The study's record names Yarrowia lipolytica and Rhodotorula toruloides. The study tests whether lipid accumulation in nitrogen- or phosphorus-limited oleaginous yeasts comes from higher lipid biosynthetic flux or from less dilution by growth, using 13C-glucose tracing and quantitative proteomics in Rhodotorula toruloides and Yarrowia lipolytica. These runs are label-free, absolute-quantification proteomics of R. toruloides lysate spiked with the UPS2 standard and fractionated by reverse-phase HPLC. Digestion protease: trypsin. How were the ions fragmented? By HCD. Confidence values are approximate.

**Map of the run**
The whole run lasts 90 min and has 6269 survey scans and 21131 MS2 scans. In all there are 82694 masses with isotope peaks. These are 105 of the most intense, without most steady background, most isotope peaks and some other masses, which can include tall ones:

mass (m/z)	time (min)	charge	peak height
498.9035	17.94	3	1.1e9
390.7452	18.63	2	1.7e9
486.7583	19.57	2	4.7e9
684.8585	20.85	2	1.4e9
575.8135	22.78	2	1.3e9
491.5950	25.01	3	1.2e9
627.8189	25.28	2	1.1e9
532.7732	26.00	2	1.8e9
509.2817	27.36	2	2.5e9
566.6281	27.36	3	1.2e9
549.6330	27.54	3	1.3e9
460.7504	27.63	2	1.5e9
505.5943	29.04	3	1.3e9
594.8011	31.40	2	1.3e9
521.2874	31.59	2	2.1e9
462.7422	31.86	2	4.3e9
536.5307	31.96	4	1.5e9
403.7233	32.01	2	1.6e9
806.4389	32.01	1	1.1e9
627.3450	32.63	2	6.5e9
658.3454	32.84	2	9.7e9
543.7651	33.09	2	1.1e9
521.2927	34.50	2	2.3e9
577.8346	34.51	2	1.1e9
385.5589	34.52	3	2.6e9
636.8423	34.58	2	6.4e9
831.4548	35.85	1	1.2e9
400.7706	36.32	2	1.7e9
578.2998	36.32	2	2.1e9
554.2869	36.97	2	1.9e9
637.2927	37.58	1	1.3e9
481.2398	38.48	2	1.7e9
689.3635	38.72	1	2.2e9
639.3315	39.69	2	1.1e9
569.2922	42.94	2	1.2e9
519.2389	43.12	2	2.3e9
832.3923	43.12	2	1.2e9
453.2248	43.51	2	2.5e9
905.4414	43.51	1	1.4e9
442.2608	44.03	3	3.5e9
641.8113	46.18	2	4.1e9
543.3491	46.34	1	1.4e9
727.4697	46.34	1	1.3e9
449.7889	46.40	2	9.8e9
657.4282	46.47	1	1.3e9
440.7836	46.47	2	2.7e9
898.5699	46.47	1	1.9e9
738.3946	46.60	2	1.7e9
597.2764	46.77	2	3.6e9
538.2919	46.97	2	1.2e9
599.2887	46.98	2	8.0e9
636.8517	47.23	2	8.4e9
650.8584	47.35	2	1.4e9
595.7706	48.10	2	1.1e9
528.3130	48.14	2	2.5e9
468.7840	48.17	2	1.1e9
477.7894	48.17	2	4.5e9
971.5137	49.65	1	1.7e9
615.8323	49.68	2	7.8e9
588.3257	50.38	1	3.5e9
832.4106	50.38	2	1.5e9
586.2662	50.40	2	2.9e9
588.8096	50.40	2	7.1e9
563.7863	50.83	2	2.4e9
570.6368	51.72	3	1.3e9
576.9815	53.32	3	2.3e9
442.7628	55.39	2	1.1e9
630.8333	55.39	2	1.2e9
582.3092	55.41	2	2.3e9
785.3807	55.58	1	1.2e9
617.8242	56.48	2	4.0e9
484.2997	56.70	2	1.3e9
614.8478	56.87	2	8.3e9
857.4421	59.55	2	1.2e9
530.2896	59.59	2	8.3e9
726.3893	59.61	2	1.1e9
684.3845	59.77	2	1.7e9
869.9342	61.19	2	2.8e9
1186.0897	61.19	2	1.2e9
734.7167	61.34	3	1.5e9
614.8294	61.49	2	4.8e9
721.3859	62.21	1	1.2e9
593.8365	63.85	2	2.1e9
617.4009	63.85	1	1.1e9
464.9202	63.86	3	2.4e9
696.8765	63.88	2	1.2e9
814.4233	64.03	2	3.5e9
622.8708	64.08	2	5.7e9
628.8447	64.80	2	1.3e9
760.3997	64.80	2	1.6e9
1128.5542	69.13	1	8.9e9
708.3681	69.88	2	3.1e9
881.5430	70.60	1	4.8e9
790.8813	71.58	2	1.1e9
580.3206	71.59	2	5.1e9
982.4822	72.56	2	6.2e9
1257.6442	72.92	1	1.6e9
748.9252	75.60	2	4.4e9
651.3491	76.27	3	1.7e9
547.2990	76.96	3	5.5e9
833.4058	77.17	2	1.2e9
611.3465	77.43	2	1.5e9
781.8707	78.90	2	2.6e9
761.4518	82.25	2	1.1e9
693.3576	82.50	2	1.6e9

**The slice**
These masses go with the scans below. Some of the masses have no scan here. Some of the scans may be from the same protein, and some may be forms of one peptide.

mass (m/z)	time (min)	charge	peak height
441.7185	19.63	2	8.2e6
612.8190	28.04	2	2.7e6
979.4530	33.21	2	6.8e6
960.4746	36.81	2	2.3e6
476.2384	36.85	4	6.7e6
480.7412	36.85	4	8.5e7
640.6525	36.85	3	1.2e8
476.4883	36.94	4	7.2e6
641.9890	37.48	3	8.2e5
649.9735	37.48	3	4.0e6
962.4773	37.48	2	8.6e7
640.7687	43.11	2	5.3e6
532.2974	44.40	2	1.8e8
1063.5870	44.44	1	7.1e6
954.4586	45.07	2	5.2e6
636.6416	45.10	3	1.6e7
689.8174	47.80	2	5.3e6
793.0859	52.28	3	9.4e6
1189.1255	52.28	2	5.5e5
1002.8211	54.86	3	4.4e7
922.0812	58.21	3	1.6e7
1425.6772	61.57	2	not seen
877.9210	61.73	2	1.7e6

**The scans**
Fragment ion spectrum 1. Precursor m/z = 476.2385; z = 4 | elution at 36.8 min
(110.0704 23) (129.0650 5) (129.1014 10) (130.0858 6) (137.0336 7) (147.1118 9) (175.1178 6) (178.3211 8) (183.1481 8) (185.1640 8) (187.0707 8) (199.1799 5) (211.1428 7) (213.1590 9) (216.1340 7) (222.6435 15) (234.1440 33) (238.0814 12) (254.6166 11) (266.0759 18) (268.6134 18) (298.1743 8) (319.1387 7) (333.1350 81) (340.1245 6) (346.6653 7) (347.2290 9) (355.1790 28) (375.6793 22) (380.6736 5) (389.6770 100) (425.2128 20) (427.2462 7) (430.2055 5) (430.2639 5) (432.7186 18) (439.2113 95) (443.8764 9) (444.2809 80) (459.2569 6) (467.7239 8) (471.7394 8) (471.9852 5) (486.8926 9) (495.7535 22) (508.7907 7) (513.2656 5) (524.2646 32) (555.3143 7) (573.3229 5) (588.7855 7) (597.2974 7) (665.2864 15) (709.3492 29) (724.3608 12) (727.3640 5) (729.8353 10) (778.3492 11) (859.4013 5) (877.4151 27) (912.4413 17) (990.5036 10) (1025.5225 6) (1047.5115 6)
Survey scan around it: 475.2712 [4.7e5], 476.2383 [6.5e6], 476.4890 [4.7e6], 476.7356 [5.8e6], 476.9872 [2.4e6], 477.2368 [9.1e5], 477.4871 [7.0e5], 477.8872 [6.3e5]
Best candidate: none found

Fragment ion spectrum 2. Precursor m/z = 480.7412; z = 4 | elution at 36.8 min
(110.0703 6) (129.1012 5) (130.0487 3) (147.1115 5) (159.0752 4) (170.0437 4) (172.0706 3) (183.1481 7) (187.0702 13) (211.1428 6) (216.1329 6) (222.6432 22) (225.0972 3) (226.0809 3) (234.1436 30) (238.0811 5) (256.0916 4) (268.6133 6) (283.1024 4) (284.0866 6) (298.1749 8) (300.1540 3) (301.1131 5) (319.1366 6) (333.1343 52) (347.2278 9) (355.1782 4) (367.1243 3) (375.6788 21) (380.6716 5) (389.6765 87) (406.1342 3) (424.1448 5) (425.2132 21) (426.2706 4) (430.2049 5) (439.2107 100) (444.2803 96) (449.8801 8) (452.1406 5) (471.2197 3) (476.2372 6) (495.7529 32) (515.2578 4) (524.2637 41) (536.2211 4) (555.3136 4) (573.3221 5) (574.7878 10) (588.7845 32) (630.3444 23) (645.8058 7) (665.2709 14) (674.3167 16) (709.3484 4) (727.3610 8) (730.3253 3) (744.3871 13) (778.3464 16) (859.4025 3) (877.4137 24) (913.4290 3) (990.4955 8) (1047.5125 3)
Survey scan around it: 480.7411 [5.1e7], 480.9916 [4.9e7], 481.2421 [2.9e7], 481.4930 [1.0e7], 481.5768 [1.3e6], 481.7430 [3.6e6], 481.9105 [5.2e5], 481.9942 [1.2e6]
Best candidate: HSSSHEIVLGENGEPLSK, probability 99%
Protein: Aspartate--tRNA ligase, cytoplasmic (AAT19DRAFT_14258, A0A2T0AB94)
Fragment assignments:
439.2107 b8^2+
444.2803 y4
389.6765 b7^2+
333.1343 b6^2+
524.2637 b10^2+
588.7845 b11^2+
495.7529 b9^2+
234.1436 y2
877.4137 b8
630.3444 y6
222.6432 y4^2+
674.3167 b13^2+
778.3464 b7
187.0702 internal GE
744.3871 y7
347.2278 y3
990.4955 b9
727.3610 y7-NH3
298.1749 internal PLS
449.8801 b13^3+
183.1481 internal PL-CO
645.8058 b12^2+
110.0703 H immonium
476.2372 parent-H2O^4+
216.1329 y2-H2O
211.1428 internal PL
268.6133 b5^2+
430.2049 b8-H2O^2+
573.3221 y5
129.1012 y1-H2O
301.1131 internal GEN
147.1115 y1
380.6716 b7-H2O^2+
426.2706 y4-H2O
159.0752 internal GE-CO
515.2578 b10-H2O^2+
536.2211 b5
283.1024 internal GEN-H2O
555.3136 y5-H2O
300.1540 internal LGE
913.4290 y9-NH3
730.3253 b14-NH3^2+
1047.5125 b10
225.0972 b2
859.4025 b8-H2O
172.0706 internal NG

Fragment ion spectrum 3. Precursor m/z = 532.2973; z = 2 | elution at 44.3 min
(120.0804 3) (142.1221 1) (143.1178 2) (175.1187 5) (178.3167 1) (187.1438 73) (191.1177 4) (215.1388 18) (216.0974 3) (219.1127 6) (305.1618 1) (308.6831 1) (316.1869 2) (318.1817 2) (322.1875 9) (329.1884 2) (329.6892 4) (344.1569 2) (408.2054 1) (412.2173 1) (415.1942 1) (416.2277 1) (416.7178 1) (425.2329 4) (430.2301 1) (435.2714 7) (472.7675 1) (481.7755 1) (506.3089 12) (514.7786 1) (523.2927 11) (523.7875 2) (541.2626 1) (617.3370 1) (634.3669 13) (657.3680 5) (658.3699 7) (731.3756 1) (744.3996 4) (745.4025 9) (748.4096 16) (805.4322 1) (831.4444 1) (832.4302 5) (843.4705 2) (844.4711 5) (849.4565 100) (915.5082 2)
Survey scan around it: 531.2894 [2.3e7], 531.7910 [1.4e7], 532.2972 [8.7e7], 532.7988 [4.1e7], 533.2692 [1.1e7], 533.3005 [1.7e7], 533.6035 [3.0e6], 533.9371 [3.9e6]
Best candidate: TITNQAIFR, probability 99%
Protein: Aspartate--tRNA ligase, cytoplasmic (AAT19DRAFT_14258, A0A2T0AB94)
Fragment assignments:
849.4565 y7
187.1438 a2
215.1388 b2
748.4096 y6
634.3669 y5
506.3089 y4
523.2927 parent-H2O^2+
322.1875 y2
435.2714 y3
175.1187 y1
832.4302 y7-NH3
425.2329 y7^2+
120.0804 F immonium
216.0974 internal TN
523.7875 parent-NH3^2+
316.1869 b3
344.1569 internal TNQ
481.7755 y8^2+
430.2301 b4
831.4444 y7-H2O
617.3370 y5-NH3
412.2173 b4-H2O
541.2626 b5-NH3
416.2277 y7-H2O^2+
415.1942 internal TNQA
472.7675 y8-H2O^2+
305.1618 y2-NH3
416.7178 y7-NH3^2+
Probably co-isolated: FAVSPSANLR, 2+, precursor 531.29. Ions: b2 219.1127, b3 318.1817, y6 657.3680, y7 744.3996, y8 843.4705

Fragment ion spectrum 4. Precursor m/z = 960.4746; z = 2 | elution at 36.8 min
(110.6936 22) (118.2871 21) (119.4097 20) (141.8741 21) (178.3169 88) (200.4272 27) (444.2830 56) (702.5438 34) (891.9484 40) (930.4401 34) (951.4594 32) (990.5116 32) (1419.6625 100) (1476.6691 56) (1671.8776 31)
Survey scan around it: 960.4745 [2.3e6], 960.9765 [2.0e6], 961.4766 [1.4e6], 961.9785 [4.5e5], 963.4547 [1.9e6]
Best candidate: HSSSHEIVLGENGEPLSK, probability 60%
Protein: Aspartate--tRNA ligase, cytoplasmic (AAT19DRAFT_14258, A0A2T0AB94), if the peptide is right
Fragment assignments:
1476.6691 b14
444.2830 y4
891.9484 y17^2+
930.4401 y9
990.5116 b9
951.4594 parent-H2O^2+

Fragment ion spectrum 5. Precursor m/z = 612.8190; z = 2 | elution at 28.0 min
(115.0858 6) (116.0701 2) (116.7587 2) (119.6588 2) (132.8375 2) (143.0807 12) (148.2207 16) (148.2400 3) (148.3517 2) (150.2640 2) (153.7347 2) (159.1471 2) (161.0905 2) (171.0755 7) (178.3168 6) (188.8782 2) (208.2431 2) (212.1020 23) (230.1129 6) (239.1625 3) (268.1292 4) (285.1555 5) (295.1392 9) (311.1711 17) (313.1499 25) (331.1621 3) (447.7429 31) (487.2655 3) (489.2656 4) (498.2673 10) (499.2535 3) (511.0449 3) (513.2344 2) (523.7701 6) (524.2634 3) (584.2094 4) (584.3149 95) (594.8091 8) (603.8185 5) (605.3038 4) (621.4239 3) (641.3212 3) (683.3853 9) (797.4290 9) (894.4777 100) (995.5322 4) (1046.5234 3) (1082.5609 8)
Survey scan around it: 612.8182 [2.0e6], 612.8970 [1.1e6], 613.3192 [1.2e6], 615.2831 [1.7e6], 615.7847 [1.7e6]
Best candidate: AASTPNVPGGPTR, probability 99%
Protein: BY PROTMAP: gi|472586274|gb|EMS23802.1| heat shock transcription factor [Rhodosporidium toruloides NP11] gi|647397640|emb|CDR40844.1| RHTO0S05e07866g1_1 [Rhodosporidium toruloides] (FGENESH: predicted gene_12.184, A0A0K3CMF8)
Fragment assignments:
894.4777 y9
584.3149 y6
447.7429 y9^2+
313.1499 b4-H2O
212.1020 b3-H2O
311.1711 internal PNV
143.0807 b2
498.2673 y10^2+
797.4290 y8
683.3853 y7
1082.5609 y11
115.0858 a2
230.1129 b3
603.8185 parent-H2O^2+
489.2656 y10-H2O^2+
995.5322 y10
641.3212 b7
331.1621 b4
487.2655 y5

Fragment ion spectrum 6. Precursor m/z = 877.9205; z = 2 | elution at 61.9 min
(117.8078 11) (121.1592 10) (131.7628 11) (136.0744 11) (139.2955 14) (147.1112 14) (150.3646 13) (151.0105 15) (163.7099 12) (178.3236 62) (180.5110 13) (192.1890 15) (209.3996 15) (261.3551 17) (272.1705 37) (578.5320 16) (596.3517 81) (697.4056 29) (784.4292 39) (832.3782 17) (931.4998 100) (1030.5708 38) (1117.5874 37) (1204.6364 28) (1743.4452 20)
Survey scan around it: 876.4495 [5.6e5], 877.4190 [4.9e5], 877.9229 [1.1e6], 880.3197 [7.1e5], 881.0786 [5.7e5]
Best candidate: AFDTDSSVFSTPVQPR at M+1, probability 99%
Protein: Protein kinase domain-containing protein (FGENESH: predicted gene_14.36, A0A0K3CQ70)
Fragment assignments:
931.4998 y8
596.3517 y5
784.4292 y7
1030.5708 y9
1117.5874 y10
272.1705 y2
697.4056 y6
1204.6364 y11

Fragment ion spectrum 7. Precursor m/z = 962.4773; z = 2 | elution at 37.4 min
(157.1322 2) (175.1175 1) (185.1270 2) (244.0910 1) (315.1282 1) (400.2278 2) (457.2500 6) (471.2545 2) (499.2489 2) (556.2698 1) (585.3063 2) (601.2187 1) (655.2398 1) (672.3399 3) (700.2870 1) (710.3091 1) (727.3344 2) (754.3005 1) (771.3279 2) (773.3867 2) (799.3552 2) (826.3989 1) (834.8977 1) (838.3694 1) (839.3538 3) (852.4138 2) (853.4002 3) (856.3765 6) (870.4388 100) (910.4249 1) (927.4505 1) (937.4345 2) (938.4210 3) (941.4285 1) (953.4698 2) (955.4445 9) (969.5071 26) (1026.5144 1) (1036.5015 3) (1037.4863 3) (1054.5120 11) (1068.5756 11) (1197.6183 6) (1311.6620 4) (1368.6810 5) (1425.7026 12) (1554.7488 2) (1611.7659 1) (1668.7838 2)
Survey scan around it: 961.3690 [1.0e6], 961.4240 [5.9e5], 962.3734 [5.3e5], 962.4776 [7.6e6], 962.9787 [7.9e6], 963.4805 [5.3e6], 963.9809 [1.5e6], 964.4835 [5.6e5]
Best candidate: ALAGGEGGNEVVPTSQGPQR, probability 99%
Protein: Nup53/35/40-type RNA recognition motif-domain containing protein (AAT19DRAFT_12056, A0A2T0AF68)
Fragment assignments:
870.4388 y8
969.5071 y9
1425.7026 y14
1054.5120 b12
1068.5756 y10
955.4445 b11
1197.6183 y11
856.3765 b10
457.2500 y4
1368.6810 y13
1311.6620 y12
1036.5015 b12-H2O
672.3399 y6
839.3538 b10-NH3
1037.4863 b12-NH3
938.4210 b11-NH3
937.4345 b11-H2O
953.4698 parent-H2O^2+
585.3063 y5
499.2489 b6
185.1270 b2
1668.7838 y17
400.2278 y3
727.3344 b9
773.3867 y7
1554.7488 y15
471.2545 a6
157.1322 a2
315.1282 internal AGGE
556.2698 b7
838.3694 b10-H2O
175.1175 y1
1026.5144 a12
1611.7659 y16
927.4505 a11
710.3091 b9-NH3
244.0910 internal NE
834.8977 y17^2+

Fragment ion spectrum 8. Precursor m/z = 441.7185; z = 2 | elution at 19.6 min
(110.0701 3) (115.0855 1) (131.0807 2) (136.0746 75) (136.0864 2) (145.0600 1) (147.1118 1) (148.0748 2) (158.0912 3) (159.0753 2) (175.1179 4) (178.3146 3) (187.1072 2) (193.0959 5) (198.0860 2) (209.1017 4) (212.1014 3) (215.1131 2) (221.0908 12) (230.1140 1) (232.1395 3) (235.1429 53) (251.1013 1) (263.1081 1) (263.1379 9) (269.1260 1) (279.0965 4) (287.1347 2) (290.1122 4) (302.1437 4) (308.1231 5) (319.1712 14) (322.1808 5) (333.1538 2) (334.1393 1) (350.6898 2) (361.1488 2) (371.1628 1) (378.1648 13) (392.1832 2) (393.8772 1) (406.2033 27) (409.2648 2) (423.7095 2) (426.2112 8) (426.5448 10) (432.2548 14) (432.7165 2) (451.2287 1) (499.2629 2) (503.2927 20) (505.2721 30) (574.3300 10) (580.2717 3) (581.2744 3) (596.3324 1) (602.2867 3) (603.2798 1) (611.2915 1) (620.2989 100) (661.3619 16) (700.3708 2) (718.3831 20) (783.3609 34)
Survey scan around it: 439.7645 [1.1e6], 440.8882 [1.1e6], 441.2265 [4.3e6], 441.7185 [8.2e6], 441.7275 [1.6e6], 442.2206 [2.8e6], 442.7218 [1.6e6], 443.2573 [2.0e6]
Best candidate: VYDVSSGR, probability 99%
Protein: BY PROTMAP: gi|472586584|gb|EMS24103.1| cytochrome b5 [Rhodosporidium toruloides NP11] gi|647397989|emb|CDR41506.1| RHTO0S06e02454g1_1 [Rhodosporidium toruloides] (FGENESH: predicted gene_2.102, A0A0K3C8U5)
Fragment assignments:
620.2989 y6
136.0746 Y immonium
235.1429 a2
783.3609 y7
505.2721 y5
406.2033 y4
319.1712 y3
378.1648 b3
263.1379 b2
175.1179 y1
279.0965 internal YD
302.1437 y3-NH3
602.2867 y6-H2O
232.1395 y2
158.0912 y1-NH3
392.1832 y7^2+
432.7165 parent-H2O^2+
187.1072 internal VS
215.1131 y2-NH3
251.1013 internal YD-CO
145.0600 internal SG
Probably co-isolated: YGSAAISGR, 2+, precursor 441.23. Ions: b2 221.0908, b3 308.1231, y4 432.2548, y5 503.2927, y6 574.3300, y7 661.3619, y8 718.3831

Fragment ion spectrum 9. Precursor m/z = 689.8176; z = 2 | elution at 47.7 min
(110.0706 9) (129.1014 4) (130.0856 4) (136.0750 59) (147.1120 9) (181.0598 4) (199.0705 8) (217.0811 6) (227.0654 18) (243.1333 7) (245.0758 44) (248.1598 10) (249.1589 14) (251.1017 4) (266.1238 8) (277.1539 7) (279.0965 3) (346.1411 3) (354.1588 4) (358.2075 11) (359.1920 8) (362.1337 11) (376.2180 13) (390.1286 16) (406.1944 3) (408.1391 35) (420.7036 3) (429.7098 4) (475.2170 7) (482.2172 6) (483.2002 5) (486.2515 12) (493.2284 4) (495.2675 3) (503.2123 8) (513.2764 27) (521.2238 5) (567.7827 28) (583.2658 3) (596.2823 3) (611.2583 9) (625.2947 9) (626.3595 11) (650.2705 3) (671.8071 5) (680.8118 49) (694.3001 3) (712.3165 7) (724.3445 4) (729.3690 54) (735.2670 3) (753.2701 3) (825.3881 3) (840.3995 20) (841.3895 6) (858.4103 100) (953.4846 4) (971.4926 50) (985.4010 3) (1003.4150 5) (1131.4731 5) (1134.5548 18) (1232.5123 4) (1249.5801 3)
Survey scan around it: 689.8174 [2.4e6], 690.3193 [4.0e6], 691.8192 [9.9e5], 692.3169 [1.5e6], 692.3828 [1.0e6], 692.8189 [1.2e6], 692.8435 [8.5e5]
Best candidate: EDYLECLHQTK, probability 99%
Protein: NADH dehydrogenase [ubiquinone] iron-sulfur protein 5 (FGENESH: predicted gene_15.85, A0A0K3CPN6)
Fragment assignments:
858.4103 y7
136.0750 Y immonium
729.3690 y6
971.4926 y8
680.8118 parent-H2O^2+
245.0758 b2
408.1391 b3
567.7827 y9^2+
513.2764 y4
840.3995 y7-H2O
227.0654 b2-H2O
1134.5548 y9
390.1286 b3-H2O
249.1589 internal YL-CO
376.2180 y3
486.2515 y8^2+
626.3595 y5
358.2075 y3-H2O
248.1598 y2
110.0706 H immonium
625.2947 y10^2+
147.1120 y1
359.1920 y3-NH3
503.2123 b4-H2O
266.1238 internal HQ
243.1333 internal LE
277.1539 internal YL
482.2172 internal CLHQ
217.0811 a2
841.3895 y7-NH3
1131.4731 b9
1003.4150 b8
521.2238 b4
483.2002 internal ECLH
953.4846 y8-H2O
251.1017 internal DY-CO
493.2284 a4
129.1014 y1-H2O
354.1588 internal CLH
1232.5123 b10
130.0856 y1-NH3
429.7098 y7^2+
279.0965 internal DY
753.2701 b6
406.1944 internal YLE
495.2675 y4-H2O
1249.5801 y10
735.2670 b6-H2O
650.2705 b5
346.1411 internal LEC
985.4010 b8-H2O
420.7036 y7-H2O^2+

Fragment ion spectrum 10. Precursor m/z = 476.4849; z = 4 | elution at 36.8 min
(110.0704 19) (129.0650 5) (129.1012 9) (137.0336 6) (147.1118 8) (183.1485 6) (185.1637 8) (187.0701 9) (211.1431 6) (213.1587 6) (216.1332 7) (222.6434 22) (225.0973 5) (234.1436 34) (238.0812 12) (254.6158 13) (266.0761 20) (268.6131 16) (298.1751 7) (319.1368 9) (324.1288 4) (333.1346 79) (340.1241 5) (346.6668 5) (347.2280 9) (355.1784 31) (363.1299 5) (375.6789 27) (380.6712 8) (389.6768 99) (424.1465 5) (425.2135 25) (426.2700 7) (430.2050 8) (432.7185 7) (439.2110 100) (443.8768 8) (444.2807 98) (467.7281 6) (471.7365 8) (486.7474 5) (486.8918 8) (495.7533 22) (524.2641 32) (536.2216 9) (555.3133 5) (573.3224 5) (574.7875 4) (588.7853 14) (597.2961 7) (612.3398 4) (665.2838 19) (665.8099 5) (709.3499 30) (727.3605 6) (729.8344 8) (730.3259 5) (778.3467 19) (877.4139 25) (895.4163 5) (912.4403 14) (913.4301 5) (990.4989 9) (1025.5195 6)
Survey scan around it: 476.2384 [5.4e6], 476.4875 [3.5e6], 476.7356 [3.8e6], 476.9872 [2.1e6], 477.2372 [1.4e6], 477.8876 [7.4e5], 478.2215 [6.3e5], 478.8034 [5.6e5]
Against scan 2, the neutral mass is about 17.03 Da lighter. Shared peaks include scan 2's b10^2+, b11^2+, y1, y2, y3, y4, y4^2+ and y5. Moved by the same mass, divided by the ion's charge: scan 2's b13^2+ to 665.8099, y7 to 727.3605.
Best candidate: HSSSHEIVLGEN(-nh3)GEPLSK, probability 75%
Protein: Aspartate--tRNA ligase, cytoplasmic (AAT19DRAFT_14258, A0A2T0AB94), if the peptide is right
Fragment assignments:
439.2110 b8^2+
389.6768 b7^2+
444.2807 y4
333.1346 b6^2+
234.1436 y2
524.2641 b10^2+
355.1784 y7-H2O^2+
709.3499 y7-H2O
877.4139 b8
222.6434 y4^2+
495.7533 b9^2+
778.3467 b7
110.0704 H immonium
268.6131 b5^2+
588.7853 b11^2+
129.1012 y1-H2O
347.2280 y3
990.4989 b9
187.0701 internal GE
536.2216 b5
430.2050 b8-H2O^2+
147.1118 y1
185.1637 internal IV-CO
380.6712 b7-H2O^2+
216.1332 y2-H2O
298.1751 internal PLS
426.2700 y4-H2O
211.1431 internal PL
183.1485 internal PL-CO
727.3605 y7
213.1587 internal IV
225.0973 b2
665.8099 b13^2+
573.3224 y5
555.3133 y5-H2O
895.4163 y9-H2O
730.3259 b14^2+
486.7474 b9-H2O^2+
913.4301 y9
612.3398 y6-H2O
324.1288 b6-H2O^2+

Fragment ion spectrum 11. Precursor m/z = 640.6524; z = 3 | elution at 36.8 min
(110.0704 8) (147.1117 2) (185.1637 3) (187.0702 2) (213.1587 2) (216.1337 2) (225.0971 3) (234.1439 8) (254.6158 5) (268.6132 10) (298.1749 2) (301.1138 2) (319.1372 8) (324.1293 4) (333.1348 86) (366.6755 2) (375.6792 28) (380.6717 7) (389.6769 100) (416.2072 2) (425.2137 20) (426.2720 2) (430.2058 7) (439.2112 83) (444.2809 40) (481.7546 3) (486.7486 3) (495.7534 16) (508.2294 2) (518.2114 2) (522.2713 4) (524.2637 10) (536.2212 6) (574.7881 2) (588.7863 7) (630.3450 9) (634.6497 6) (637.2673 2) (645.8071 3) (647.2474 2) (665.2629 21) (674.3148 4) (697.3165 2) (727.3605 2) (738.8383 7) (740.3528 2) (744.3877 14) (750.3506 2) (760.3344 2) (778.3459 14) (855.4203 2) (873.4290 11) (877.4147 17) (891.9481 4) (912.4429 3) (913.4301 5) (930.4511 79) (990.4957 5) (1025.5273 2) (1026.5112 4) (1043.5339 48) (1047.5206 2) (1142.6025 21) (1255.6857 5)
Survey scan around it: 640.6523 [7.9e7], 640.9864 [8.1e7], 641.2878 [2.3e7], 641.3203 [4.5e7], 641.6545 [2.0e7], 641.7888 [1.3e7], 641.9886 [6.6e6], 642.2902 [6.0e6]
The same neutral mass as scan 2, at another charge and at about the same time. Shared peaks include scan 2's b11^2+, b12^2+, b13^2+, y1, y2, y4, y6 and y7.
Best candidate: HSSSHEIVLGENGEPLSK, probability 99%
Protein: Aspartate--tRNA ligase, cytoplasmic (AAT19DRAFT_14258, A0A2T0AB94)
Fragment assignments:
389.6769 b7^2+
333.1348 b6^2+
439.2112 b8^2+
930.4511 y9
1043.5339 y10
444.2809 y4
1142.6025 y11
665.2629 b6
877.4147 b8
495.7534 b9^2+
744.3877 y7
778.3459 b7
873.4290 y8
268.6132 b5^2+
524.2637 b10^2+
630.3450 y6
234.1439 y2
110.0704 H immonium
380.6717 b7-H2O^2+
430.2058 b8-H2O^2+
738.8383 b14^2+
588.7863 b11^2+
536.2212 b5
634.6497 parent-H2O^3+
1255.6857 y12
990.4957 b9
913.4301 y9-NH3
891.9481 y17^2+
324.1293 b6-H2O^2+
522.2713 y10^2+
674.3148 b13^2+
1026.5112 y10-NH3
645.8071 b12^2+
912.4429 y9-H2O
185.1637 internal IV-CO
225.0971 b2
486.7486 b9-H2O^2+
426.2720 y4-H2O
213.1587 internal IV
750.3506 a7
518.2114 b5-H2O
855.4203 y8-H2O
216.1337 y2-H2O
301.1138 internal GEN
298.1749 internal PLS
760.3344 b7-H2O
1025.5273 y10-H2O
187.0702 internal GE
147.1117 y1
647.2474 b6-H2O
637.2673 a6
1047.5206 b10
508.2294 a5
727.3605 y7-NH3

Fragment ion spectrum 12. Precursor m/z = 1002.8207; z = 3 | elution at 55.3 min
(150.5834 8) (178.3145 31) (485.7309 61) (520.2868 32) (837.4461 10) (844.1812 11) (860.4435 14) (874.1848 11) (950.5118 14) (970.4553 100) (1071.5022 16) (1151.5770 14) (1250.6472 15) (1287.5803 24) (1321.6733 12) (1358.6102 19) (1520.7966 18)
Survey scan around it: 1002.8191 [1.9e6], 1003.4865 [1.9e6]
Best candidate: RSYLPGYLSGGVAAQQAESTPPQSGAEER, probability 90%
Protein: Nup53/35/40-type RNA recognition motif-domain containing protein (AAT19DRAFT_12056, A0A2T0AF68)
Fragment assignments:
970.4553 y9
485.7309 y9^2+
520.2868 b4
1287.5803 y12
1358.6102 y13
1520.7966 b15
1071.5022 y10
1250.6472 b12
950.5118 b8
1151.5770 b11
860.4435 b17^2+
1321.6733 b13

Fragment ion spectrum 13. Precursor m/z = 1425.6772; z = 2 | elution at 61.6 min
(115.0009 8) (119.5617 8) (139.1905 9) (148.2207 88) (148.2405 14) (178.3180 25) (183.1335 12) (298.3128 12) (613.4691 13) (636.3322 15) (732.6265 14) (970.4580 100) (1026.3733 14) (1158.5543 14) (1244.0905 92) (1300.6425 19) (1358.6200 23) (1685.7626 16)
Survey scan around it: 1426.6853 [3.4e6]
Best candidate: SYLPGYLSGGVAAQQAESTPPQSGAEER, probability 60%
Protein: Nup53/35/40-type RNA recognition motif-domain containing protein (AAT19DRAFT_12056, A0A2T0AF68), if the peptide is right
Fragment assignments:
970.4580 y9
1244.0905 y25^2+
1358.6200 y13
1300.6425 y26^2+
1685.7626 y16
1158.5543 y11

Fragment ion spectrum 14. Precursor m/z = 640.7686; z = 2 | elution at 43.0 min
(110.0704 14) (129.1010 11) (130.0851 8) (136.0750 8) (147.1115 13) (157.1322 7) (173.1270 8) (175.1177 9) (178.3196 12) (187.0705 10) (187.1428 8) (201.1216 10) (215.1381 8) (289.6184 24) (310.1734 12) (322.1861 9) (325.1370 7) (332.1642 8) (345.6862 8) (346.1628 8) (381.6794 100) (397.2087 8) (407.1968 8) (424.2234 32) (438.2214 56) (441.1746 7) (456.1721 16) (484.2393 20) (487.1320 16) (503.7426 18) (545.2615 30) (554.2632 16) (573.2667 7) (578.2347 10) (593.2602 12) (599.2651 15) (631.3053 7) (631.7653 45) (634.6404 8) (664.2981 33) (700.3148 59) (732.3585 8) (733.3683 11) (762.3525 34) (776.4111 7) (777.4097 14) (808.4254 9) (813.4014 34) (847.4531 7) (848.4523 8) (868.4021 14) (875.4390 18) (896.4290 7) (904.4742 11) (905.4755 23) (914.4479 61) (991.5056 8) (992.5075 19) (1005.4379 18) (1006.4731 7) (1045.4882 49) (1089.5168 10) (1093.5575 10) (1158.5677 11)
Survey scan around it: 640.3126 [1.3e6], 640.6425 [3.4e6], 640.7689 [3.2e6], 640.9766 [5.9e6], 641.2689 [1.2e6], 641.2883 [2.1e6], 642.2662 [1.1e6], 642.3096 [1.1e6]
Best candidate: QM(ox)C(nem)IAADMEK, probability 90%
Protein: Aspartate--tRNA ligase, cytoplasmic (AAT19DRAFT_14258, A0A2T0AB94)
Fragment assignments:
631.7653 parent-H2O^2+
664.2981 y6
1005.4379 y8
487.1320 b3-NH3
147.1115 y1
593.2602 y5
129.1010 y1-H2O
130.0851 y1-NH3
407.1968 y3

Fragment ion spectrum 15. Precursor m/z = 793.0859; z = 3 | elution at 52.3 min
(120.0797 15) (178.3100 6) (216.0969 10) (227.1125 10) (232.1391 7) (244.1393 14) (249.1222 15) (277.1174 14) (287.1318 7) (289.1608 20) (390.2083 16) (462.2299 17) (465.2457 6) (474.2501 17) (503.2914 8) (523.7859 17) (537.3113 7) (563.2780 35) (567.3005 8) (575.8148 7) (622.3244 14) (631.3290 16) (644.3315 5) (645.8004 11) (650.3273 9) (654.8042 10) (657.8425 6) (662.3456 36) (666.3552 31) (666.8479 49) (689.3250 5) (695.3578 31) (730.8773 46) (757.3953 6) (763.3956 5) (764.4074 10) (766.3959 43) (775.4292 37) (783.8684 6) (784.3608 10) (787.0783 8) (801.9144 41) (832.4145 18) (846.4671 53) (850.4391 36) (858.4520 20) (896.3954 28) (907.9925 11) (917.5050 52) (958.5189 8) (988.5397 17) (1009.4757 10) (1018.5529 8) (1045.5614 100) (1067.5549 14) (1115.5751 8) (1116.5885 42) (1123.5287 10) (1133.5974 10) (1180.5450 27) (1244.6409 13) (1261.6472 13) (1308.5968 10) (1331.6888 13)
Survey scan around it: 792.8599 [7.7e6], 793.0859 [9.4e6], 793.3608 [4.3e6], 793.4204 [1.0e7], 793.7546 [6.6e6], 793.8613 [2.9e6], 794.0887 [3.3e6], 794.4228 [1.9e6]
Best candidate: SRPPVEPSPVSQAGAAALVTGGSNK, probability 99%
Protein: DNA 3'-5' helicase (FGENESH: predicted gene_2.356, A0A0K3CDU2)
Fragment assignments:
1045.5614 y12
846.4671 y9
917.5050 y10
666.8479 b13^2+
730.8773 b15^2+
766.3959 b16^2+
1116.5885 y13
801.9144 b17^2+
775.4292 y8
850.4391 b8
662.3456 y7
563.2780 y6
695.3578 b14^2+
666.3552 b6
858.4520 b18^2+
474.2501 b9^2+
988.5397 y11
462.2299 y5
523.7859 b10^2+
631.3290 b12^2+
622.3244 b12-H2O^2+
244.1393 b2
1067.5549 y23^2+
1331.6888 y15
1261.6472 b12
907.9925 b19^2+
227.1125 b2-NH3
1133.5974 b11
764.4074 y17^2+
216.0969 internal SQ
787.0783 parent-H2O^3+
567.3005 b11^2+
1115.5751 b11-H2O
958.5189 b20^2+
287.1318 internal SQA
537.3113 b5
657.8425 b13-H2O^2+
757.3953 b16-H2O^2+
465.2457 b9-H2O^2+
644.3315 y7-H2O

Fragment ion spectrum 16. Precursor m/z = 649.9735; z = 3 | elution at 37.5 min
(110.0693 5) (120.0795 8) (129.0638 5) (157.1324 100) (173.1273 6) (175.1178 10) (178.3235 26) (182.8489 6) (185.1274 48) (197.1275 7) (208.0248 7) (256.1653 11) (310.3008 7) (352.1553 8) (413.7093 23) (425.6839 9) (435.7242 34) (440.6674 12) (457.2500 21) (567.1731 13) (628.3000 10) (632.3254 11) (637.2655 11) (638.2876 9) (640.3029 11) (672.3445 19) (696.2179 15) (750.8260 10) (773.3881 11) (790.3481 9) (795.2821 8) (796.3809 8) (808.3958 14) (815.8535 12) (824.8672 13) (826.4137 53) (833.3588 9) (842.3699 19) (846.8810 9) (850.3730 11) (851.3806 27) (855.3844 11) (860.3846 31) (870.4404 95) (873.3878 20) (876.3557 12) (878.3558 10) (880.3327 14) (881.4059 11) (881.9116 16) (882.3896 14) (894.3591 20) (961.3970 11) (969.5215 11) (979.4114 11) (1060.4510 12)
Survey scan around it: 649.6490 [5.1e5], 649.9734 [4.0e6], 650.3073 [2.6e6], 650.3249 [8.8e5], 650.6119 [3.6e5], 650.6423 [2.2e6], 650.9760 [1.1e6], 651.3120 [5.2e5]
Best candidate: ALAGGEGGNEVVPTSQGPQR with an aluminium ion in place of three protons (+23.958 Da) (unlocalised), probability 40%
Protein: Nup53/35/40-type RNA recognition motif-domain containing protein (AAT19DRAFT_12056, A0A2T0AF68), if the peptide is right
Fragment assignments:
157.1324 a2
870.4404 y8
185.1274 b2
435.7242 y8^2+
457.2500 y4
873.3878 y18-H2O^2+
672.3445 y6
882.3896 y18^2+
880.3327 b10
1060.4510 b12-H2O
969.5215 y9
961.3970 b11-H2O
256.1653 b3
773.3881 y7
979.4114 b11
175.1178 y1
846.8810 y17^2+
197.1275 internal VP
129.0638 internal AG

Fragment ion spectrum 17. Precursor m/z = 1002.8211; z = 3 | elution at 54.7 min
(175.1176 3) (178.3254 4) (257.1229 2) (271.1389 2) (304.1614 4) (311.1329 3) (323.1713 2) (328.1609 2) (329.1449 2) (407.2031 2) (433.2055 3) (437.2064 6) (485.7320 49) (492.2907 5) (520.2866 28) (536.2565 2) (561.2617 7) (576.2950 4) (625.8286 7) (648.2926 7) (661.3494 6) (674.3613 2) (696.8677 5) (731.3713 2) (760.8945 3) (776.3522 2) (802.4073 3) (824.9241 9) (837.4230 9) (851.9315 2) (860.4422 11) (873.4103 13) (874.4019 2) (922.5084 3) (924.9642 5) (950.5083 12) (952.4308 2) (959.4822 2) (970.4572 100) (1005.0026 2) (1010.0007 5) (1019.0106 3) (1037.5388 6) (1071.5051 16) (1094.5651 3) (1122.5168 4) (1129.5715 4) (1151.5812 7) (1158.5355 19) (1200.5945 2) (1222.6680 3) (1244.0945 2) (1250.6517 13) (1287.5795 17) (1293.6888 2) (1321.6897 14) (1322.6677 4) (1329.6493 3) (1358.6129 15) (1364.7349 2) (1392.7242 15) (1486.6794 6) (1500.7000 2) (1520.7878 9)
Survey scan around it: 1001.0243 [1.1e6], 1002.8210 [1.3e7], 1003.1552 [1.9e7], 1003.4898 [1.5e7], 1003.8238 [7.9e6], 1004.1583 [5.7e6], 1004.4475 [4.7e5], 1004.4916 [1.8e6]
Same precursor as scan 12. The peaks in common include scan 12's b13, b15, b17^2+, y9, y9^2+, y10, y12 and y13.
Best candidate: RSYLPGYLSGGVAAQQAESTPPQSGAEER, probability 99%
Protein: Nup53/35/40-type RNA recognition motif-domain containing protein (AAT19DRAFT_12056, A0A2T0AF68)
Fragment assignments:
970.4572 y9
485.7320 y9^2+
520.2866 b4
1158.5355 y11
1287.5795 y12
1071.5051 y10
1392.7242 b14
1358.6129 y13
1321.6897 b13
1250.6517 b12
873.4103 y8
950.5083 b8
860.4422 b17^2+
1520.7878 b15
824.9241 b16^2+
837.4230 b7
648.2926 y6
561.2617 y5
1151.5812 b11
625.8286 b12^2+
1037.5388 b9
661.3494 b13^2+
1486.6794 y14
437.2064 y8^2+
1010.0007 b20-H2O^2+
696.8677 b14^2+
492.2907 a4
924.9642 b18^2+
576.2950 b11^2+
304.1614 y2
1019.0106 b20^2+
922.5084 a8
760.8945 b15^2+
433.2055 y3
1094.5651 b10
175.1176 y1
311.1329 internal QAE-H2O
328.1609 internal AQQ
1244.0945 y25^2+
329.1449 internal QAE
407.2031 b3
1364.7349 a14
536.2565 y10^2+
271.1389 internal AAQ
959.4822 b19-H2O^2+
776.3522 y7
257.1229 internal QQ
851.9315 b17-NH3^2+
1293.6888 a13
323.1713 internal PPQ
674.3613 b6

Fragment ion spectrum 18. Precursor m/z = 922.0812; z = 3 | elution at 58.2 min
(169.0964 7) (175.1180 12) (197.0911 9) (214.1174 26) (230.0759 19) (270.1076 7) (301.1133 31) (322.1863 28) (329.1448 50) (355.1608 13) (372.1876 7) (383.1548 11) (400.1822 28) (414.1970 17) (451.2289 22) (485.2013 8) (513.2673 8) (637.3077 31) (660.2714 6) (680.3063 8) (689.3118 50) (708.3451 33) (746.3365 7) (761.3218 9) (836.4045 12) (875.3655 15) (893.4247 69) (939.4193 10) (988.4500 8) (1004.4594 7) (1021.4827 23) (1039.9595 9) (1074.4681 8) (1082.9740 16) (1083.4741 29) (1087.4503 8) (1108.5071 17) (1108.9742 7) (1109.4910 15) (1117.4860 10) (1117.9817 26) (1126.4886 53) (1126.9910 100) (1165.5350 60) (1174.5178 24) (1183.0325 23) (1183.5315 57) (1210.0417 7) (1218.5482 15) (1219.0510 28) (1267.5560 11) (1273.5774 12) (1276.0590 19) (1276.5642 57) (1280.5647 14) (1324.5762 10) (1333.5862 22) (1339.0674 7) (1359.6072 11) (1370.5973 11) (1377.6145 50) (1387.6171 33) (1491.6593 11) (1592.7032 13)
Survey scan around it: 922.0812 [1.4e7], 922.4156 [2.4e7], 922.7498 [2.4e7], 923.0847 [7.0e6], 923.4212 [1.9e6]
Best candidate: VNDALSSSNHFTNPDGSQGQAWEFR, probability 99%
Protein: BY PROTMAP: gi|472586274|gb|EMS23802.1| heat shock transcription factor [Rhodosporidium toruloides NP11] gi|647397640|emb|CDR40844.1| RHTO0S05e07866g1_1 [Rhodosporidium toruloides] (FGENESH: predicted gene_12.184, A0A0K3CMF8)
Fragment assignments:
1126.9910 y20^2+ M+1
893.4247 y7
1165.5350 y10
1183.5315 y21^2+ M+1
1126.4886 y20^2+
329.1448 b3
689.3118 y12^2+
1377.6145 y12
708.3451 y5
1387.6171 b13
301.1133 internal NDA
637.3077 y4
1083.4741 y19^2+ M+1
322.1863 y2
400.1822 b4
1219.0510 y22^2+ M+1
1117.9817 y20-NH3^2+
214.1174 b2
1174.5178 y21-NH3^2+
1021.4827 y8
1183.0325 y21^2+
451.2289 y3
230.0759 internal ND
1276.0590 y23^2+
414.1970 internal NDAL
1108.5071 y9
1082.9740 y19^2+
1218.5482 y22^2+
1280.5647 y11
1592.7032 y14
836.4045 y6
175.1180 y1
1273.5774 b12
1359.6072 y12-H2O
1370.5973 b13-NH3
1491.6593 y13
383.1548 b4-NH3
1267.5560 y23-NH3^2+
1117.4860 y20-H2O^2+
1324.5762 y24-NH3^2+
197.0911 b2-NH3
680.3063 y12-H2O^2+
1074.4681 y19-NH3^2+
513.2673 b5
485.2013 internal PDGSQ
372.1876 a4
270.1076 internal PDG
1004.4594 y8-NH3
1210.0417 y22-NH3^2+
746.3365 y13^2+

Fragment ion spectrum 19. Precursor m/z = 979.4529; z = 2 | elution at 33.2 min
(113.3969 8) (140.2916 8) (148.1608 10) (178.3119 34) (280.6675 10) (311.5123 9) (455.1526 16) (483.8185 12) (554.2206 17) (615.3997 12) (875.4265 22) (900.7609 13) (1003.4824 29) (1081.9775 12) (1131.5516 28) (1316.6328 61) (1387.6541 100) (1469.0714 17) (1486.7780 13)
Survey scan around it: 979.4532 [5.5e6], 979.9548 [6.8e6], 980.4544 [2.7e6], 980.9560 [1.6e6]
Best candidate: NDGNAVAGGAGAGAGTGPMTSPK, probability 60%
Protein: Protein kinase domain-containing protein (FGENESH: predicted gene_14.36, A0A0K3CQ70), if the peptide is right
Fragment assignments:
1387.6541 y17
1316.6328 y16
1003.4824 y11
1131.5516 y13
875.4265 y9
554.2206 b6-NH3
455.1526 b5-NH3

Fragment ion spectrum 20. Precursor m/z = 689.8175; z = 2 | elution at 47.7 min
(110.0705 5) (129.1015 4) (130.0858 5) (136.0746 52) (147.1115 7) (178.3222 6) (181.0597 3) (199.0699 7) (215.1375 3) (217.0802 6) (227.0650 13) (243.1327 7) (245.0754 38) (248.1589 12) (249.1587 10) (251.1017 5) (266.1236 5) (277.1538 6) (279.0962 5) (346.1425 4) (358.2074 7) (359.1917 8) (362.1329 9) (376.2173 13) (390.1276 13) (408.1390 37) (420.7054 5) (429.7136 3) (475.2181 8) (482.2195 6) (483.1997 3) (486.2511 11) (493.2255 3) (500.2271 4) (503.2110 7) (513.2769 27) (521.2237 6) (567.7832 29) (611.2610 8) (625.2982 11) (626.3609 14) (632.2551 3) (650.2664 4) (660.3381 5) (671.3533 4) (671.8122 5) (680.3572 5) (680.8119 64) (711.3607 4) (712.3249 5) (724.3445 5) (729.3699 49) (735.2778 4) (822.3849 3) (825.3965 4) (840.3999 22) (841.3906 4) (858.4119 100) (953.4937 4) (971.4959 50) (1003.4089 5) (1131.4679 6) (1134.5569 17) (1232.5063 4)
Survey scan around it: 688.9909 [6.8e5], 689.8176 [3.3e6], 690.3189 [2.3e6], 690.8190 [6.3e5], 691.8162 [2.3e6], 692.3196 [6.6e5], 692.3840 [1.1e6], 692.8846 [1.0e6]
The same precursor as scan 9 and at about the same time. Shared peaks include scan 9's y6, y7, y7^2+, y8, y8^2+, y9, y9^2+ and y10^2+.
Best candidate: EDYLECLHQTK, probability 99%
Protein: NADH dehydrogenase [ubiquinone] iron-sulfur protein 5 (FGENESH: predicted gene_15.85, A0A0K3CPN6)
Fragment assignments:
858.4119 y7
680.8119 parent-H2O^2+
136.0746 Y immonium
971.4959 y8
729.3699 y6
245.0754 b2
408.1390 b3
567.7832 y9^2+
513.2769 y4
840.3999 y7-H2O
1134.5569 y9
626.3609 y5
390.1276 b3-H2O
376.2173 y3
227.0650 b2-H2O
248.1589 y2
486.2511 y8^2+
625.2982 y10^2+
249.1587 internal YL-CO
359.1917 y3-NH3
243.1327 internal LE
503.2110 b4-H2O
147.1115 y1
358.2074 y3-H2O
217.0802 a2
1131.4679 b9
277.1538 internal YL
521.2237 b4
482.2195 internal CLHQ
251.1017 internal DY-CO
266.1236 internal HQ
279.0962 internal DY
1003.4089 b8
130.0858 y1-NH3
420.7054 y7-H2O^2+
110.0705 H immonium
129.1015 y1-H2O
953.4937 y8-H2O
346.1425 internal LEC
711.3607 y6-H2O
841.3906 y7-NH3
650.2664 b5
483.1997 internal ECLH
215.1375 internal LE-CO
493.2255 a4
632.2551 b5-H2O
429.7136 y7^2+

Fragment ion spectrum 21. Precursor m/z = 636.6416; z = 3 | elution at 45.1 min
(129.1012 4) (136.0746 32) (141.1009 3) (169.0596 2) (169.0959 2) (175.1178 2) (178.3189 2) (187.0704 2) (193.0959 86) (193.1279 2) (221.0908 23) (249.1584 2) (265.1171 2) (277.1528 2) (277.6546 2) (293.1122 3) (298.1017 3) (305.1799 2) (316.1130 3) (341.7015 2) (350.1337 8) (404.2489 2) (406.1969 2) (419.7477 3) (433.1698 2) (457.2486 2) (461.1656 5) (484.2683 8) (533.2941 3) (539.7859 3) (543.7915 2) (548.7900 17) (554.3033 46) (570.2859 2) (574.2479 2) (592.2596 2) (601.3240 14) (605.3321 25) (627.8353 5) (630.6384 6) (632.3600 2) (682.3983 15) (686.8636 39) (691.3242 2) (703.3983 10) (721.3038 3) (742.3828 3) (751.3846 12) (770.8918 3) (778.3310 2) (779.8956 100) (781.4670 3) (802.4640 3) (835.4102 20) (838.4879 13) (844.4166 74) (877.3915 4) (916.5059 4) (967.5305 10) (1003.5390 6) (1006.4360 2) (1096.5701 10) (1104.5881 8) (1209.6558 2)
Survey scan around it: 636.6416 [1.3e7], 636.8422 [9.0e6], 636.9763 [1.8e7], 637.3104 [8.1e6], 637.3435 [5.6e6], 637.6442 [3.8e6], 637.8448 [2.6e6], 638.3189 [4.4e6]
Best candidate: GYEGEYLEEGVKPPNAR, probability 99%
Protein: Proteophosphoglycan ppg4 (FGENESH: predicted gene_2.508, A0A0K3C9B8)
Fragment assignments:
779.8956 y14^2+
193.0959 a2
844.4166 y15^2+
554.3033 y5
686.8636 y12^2+
136.0746 Y immonium
605.3321 y11^2+
221.0908 b2
835.4102 y15-H2O^2+
548.7900 y10^2+
682.3983 y6
838.4879 y8
751.3846 y13^2+
967.5305 y9
1096.5701 y10
350.1337 b3
484.2683 y9^2+
630.6384 parent-H2O^3+
419.7477 y8^2+
781.4670 y7
298.1017 internal EGE-H2O
770.8918 y14-H2O^2+
316.1130 internal EGE
742.3828 y13-H2O^2+
539.7859 y10-H2O^2+
293.1122 internal YE
187.0704 internal EG
265.1171 internal YE-CO
175.1178 y1
277.6546 y5^2+
457.2486 y4
341.7015 y6^2+
169.0596 internal EG-H2O
1209.6558 y11
406.1969 internal EYL
249.1584 internal YL-CO
277.1528 internal YL
Probably co-isolated: APTSNVAVEVGTK, 2+, precursor 636.84. Ions: b2 169.0959, y3 305.1799, y4 404.2489, y5 533.2941, b6 570.2859, y6 632.3600, y7 703.3983, y8 802.4640, y9 916.5059, y10 1003.5390, y11 1104.5881

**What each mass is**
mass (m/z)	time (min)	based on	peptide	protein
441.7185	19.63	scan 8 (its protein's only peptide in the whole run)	VYDVSSGR	BY PROTMAP: gi|472586584|gb|EMS24103.1| cytochrome b5 [Rhodosporidium toruloides NP11] gi|647397989|emb|CDR41506.1| RHTO0S06e02454g1_1 [Rhodosporidium toruloides] (A0A0K3C8U5) (rests on one peptide)
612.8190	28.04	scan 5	AASTPNVPGGPTR	BY PROTMAP: gi|472586274|gb|EMS23802.1| heat shock transcription factor [Rhodosporidium toruloides NP11] gi|647397640|emb|CDR40844.1| RHTO0S05e07866g1_1 [Rhodosporidium toruloides] (A0A0K3CMF8)
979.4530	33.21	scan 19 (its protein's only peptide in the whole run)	NDGNAVAGGAGAGAGTGPMTSPK (uncertain)	Protein kinase domain-containing protein (A0A0K3CQ70), if the peptide is right (rests on one peptide)
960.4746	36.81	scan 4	HSSSHEIVLGENGEPLSK (uncertain)	Aspartate--tRNA ligase, cytoplasmic (A0A2T0AB94), if the peptide is right
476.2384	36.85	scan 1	unlabelled	-
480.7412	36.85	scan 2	HSSSHEIVLGENGEPLSK	Aspartate--tRNA ligase, cytoplasmic (A0A2T0AB94)
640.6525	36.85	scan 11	HSSSHEIVLGENGEPLSK	Aspartate--tRNA ligase, cytoplasmic (A0A2T0AB94)
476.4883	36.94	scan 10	HSSSHEIVLGEN(-nh3)GEPLSK (uncertain)	Aspartate--tRNA ligase, cytoplasmic (A0A2T0AB94), if the peptide is right
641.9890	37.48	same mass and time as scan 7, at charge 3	ALAGGEGGNEVVPTSQGPQR	Nup53/35/40-type RNA recognition motif-domain containing protein (A0A2T0AF68)
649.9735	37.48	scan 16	ALAGGEGGNEVVPTSQGPQR with an aluminium ion in place of three protons (+23.958 Da); the site is not settled (only a guess)	Nup53/35/40-type RNA recognition motif-domain containing protein (A0A2T0AF68), if the peptide is right
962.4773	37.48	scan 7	ALAGGEGGNEVVPTSQGPQR	Nup53/35/40-type RNA recognition motif-domain containing protein (A0A2T0AF68)
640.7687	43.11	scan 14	QM(ox)C(nem)IAADMEK	Aspartate--tRNA ligase, cytoplasmic (A0A2T0AB94)
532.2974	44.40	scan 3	TITNQAIFR	Aspartate--tRNA ligase, cytoplasmic (A0A2T0AB94)
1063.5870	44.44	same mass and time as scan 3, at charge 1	TITNQAIFR	Aspartate--tRNA ligase, cytoplasmic (A0A2T0AB94)
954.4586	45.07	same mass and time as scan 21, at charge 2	GYEGEYLEEGVKPPNAR	Proteophosphoglycan ppg4 (A0A0K3C9B8)
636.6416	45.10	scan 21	GYEGEYLEEGVKPPNAR	Proteophosphoglycan ppg4 (A0A0K3C9B8)
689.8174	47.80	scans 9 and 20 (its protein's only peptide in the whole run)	EDYLECLHQTK	NADH dehydrogenase [ubiquinone] iron-sulfur protein 5 (A0A0K3CPN6) (rests on one peptide)
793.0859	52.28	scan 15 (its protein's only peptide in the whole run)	SRPPVEPSPVSQAGAAALVTGGSNK	DNA 3'-5' helicase (A0A0K3CDU2) (rests on one peptide)
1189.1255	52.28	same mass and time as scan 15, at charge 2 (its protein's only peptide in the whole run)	SRPPVEPSPVSQAGAAALVTGGSNK	DNA 3'-5' helicase (A0A0K3CDU2) (rests on one peptide)
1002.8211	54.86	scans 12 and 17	RSYLPGYLSGGVAAQQAESTPPQSGAEER	Nup53/35/40-type RNA recognition motif-domain containing protein (A0A2T0AF68)
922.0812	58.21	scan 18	VNDALSSSNHFTNPDGSQGQAWEFR	BY PROTMAP: gi|472586274|gb|EMS23802.1| heat shock transcription factor [Rhodosporidium toruloides NP11] gi|647397640|emb|CDR40844.1| RHTO0S05e07866g1_1 [Rhodosporidium toruloides] (A0A0K3CMF8)
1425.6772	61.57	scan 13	SYLPGYLSGGVAAQQAESTPPQSGAEER (uncertain)	Nup53/35/40-type RNA recognition motif-domain containing protein (A0A2T0AF68), if the peptide is right
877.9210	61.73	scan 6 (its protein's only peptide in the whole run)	AFDTDSSVFSTPVQPR at M+1	Protein kinase domain-containing protein (A0A0K3CQ70) (rests on one peptide)

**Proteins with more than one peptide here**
- Scans 2, 3, 11 and 14: 3 peptides of Aspartate--tRNA ligase, cytoplasmic (AAT19DRAFT_14258, A0A2T0AB94). These scans cover residues 95-112, 317-325 and 383-392 of its 636 residues. Scans 4 and 10 may belong here too.
- Scans 5 and 18: 2 peptides of BY PROTMAP: gi|472586274|gb|EMS23802.1| heat shock transcription factor [Rhodosporidium toruloides NP11] gi|647397640|emb|CDR40844.1| RHTO0S05e07866g1_1 [Rhodosporidium toruloides] (FGENESH: predicted gene_12.184, A0A0K3CMF8). These scans cover residues 170-194 and 282-294 of its 638 residues.
- Scans 7, 12 and 17: 2 peptides of Nup53/35/40-type RNA recognition motif-domain containing protein (AAT19DRAFT_12056, A0A2T0AF68). These scans cover residues 112-140 and 332-351 of its 444 residues. Scans 13 and 16 may belong here too.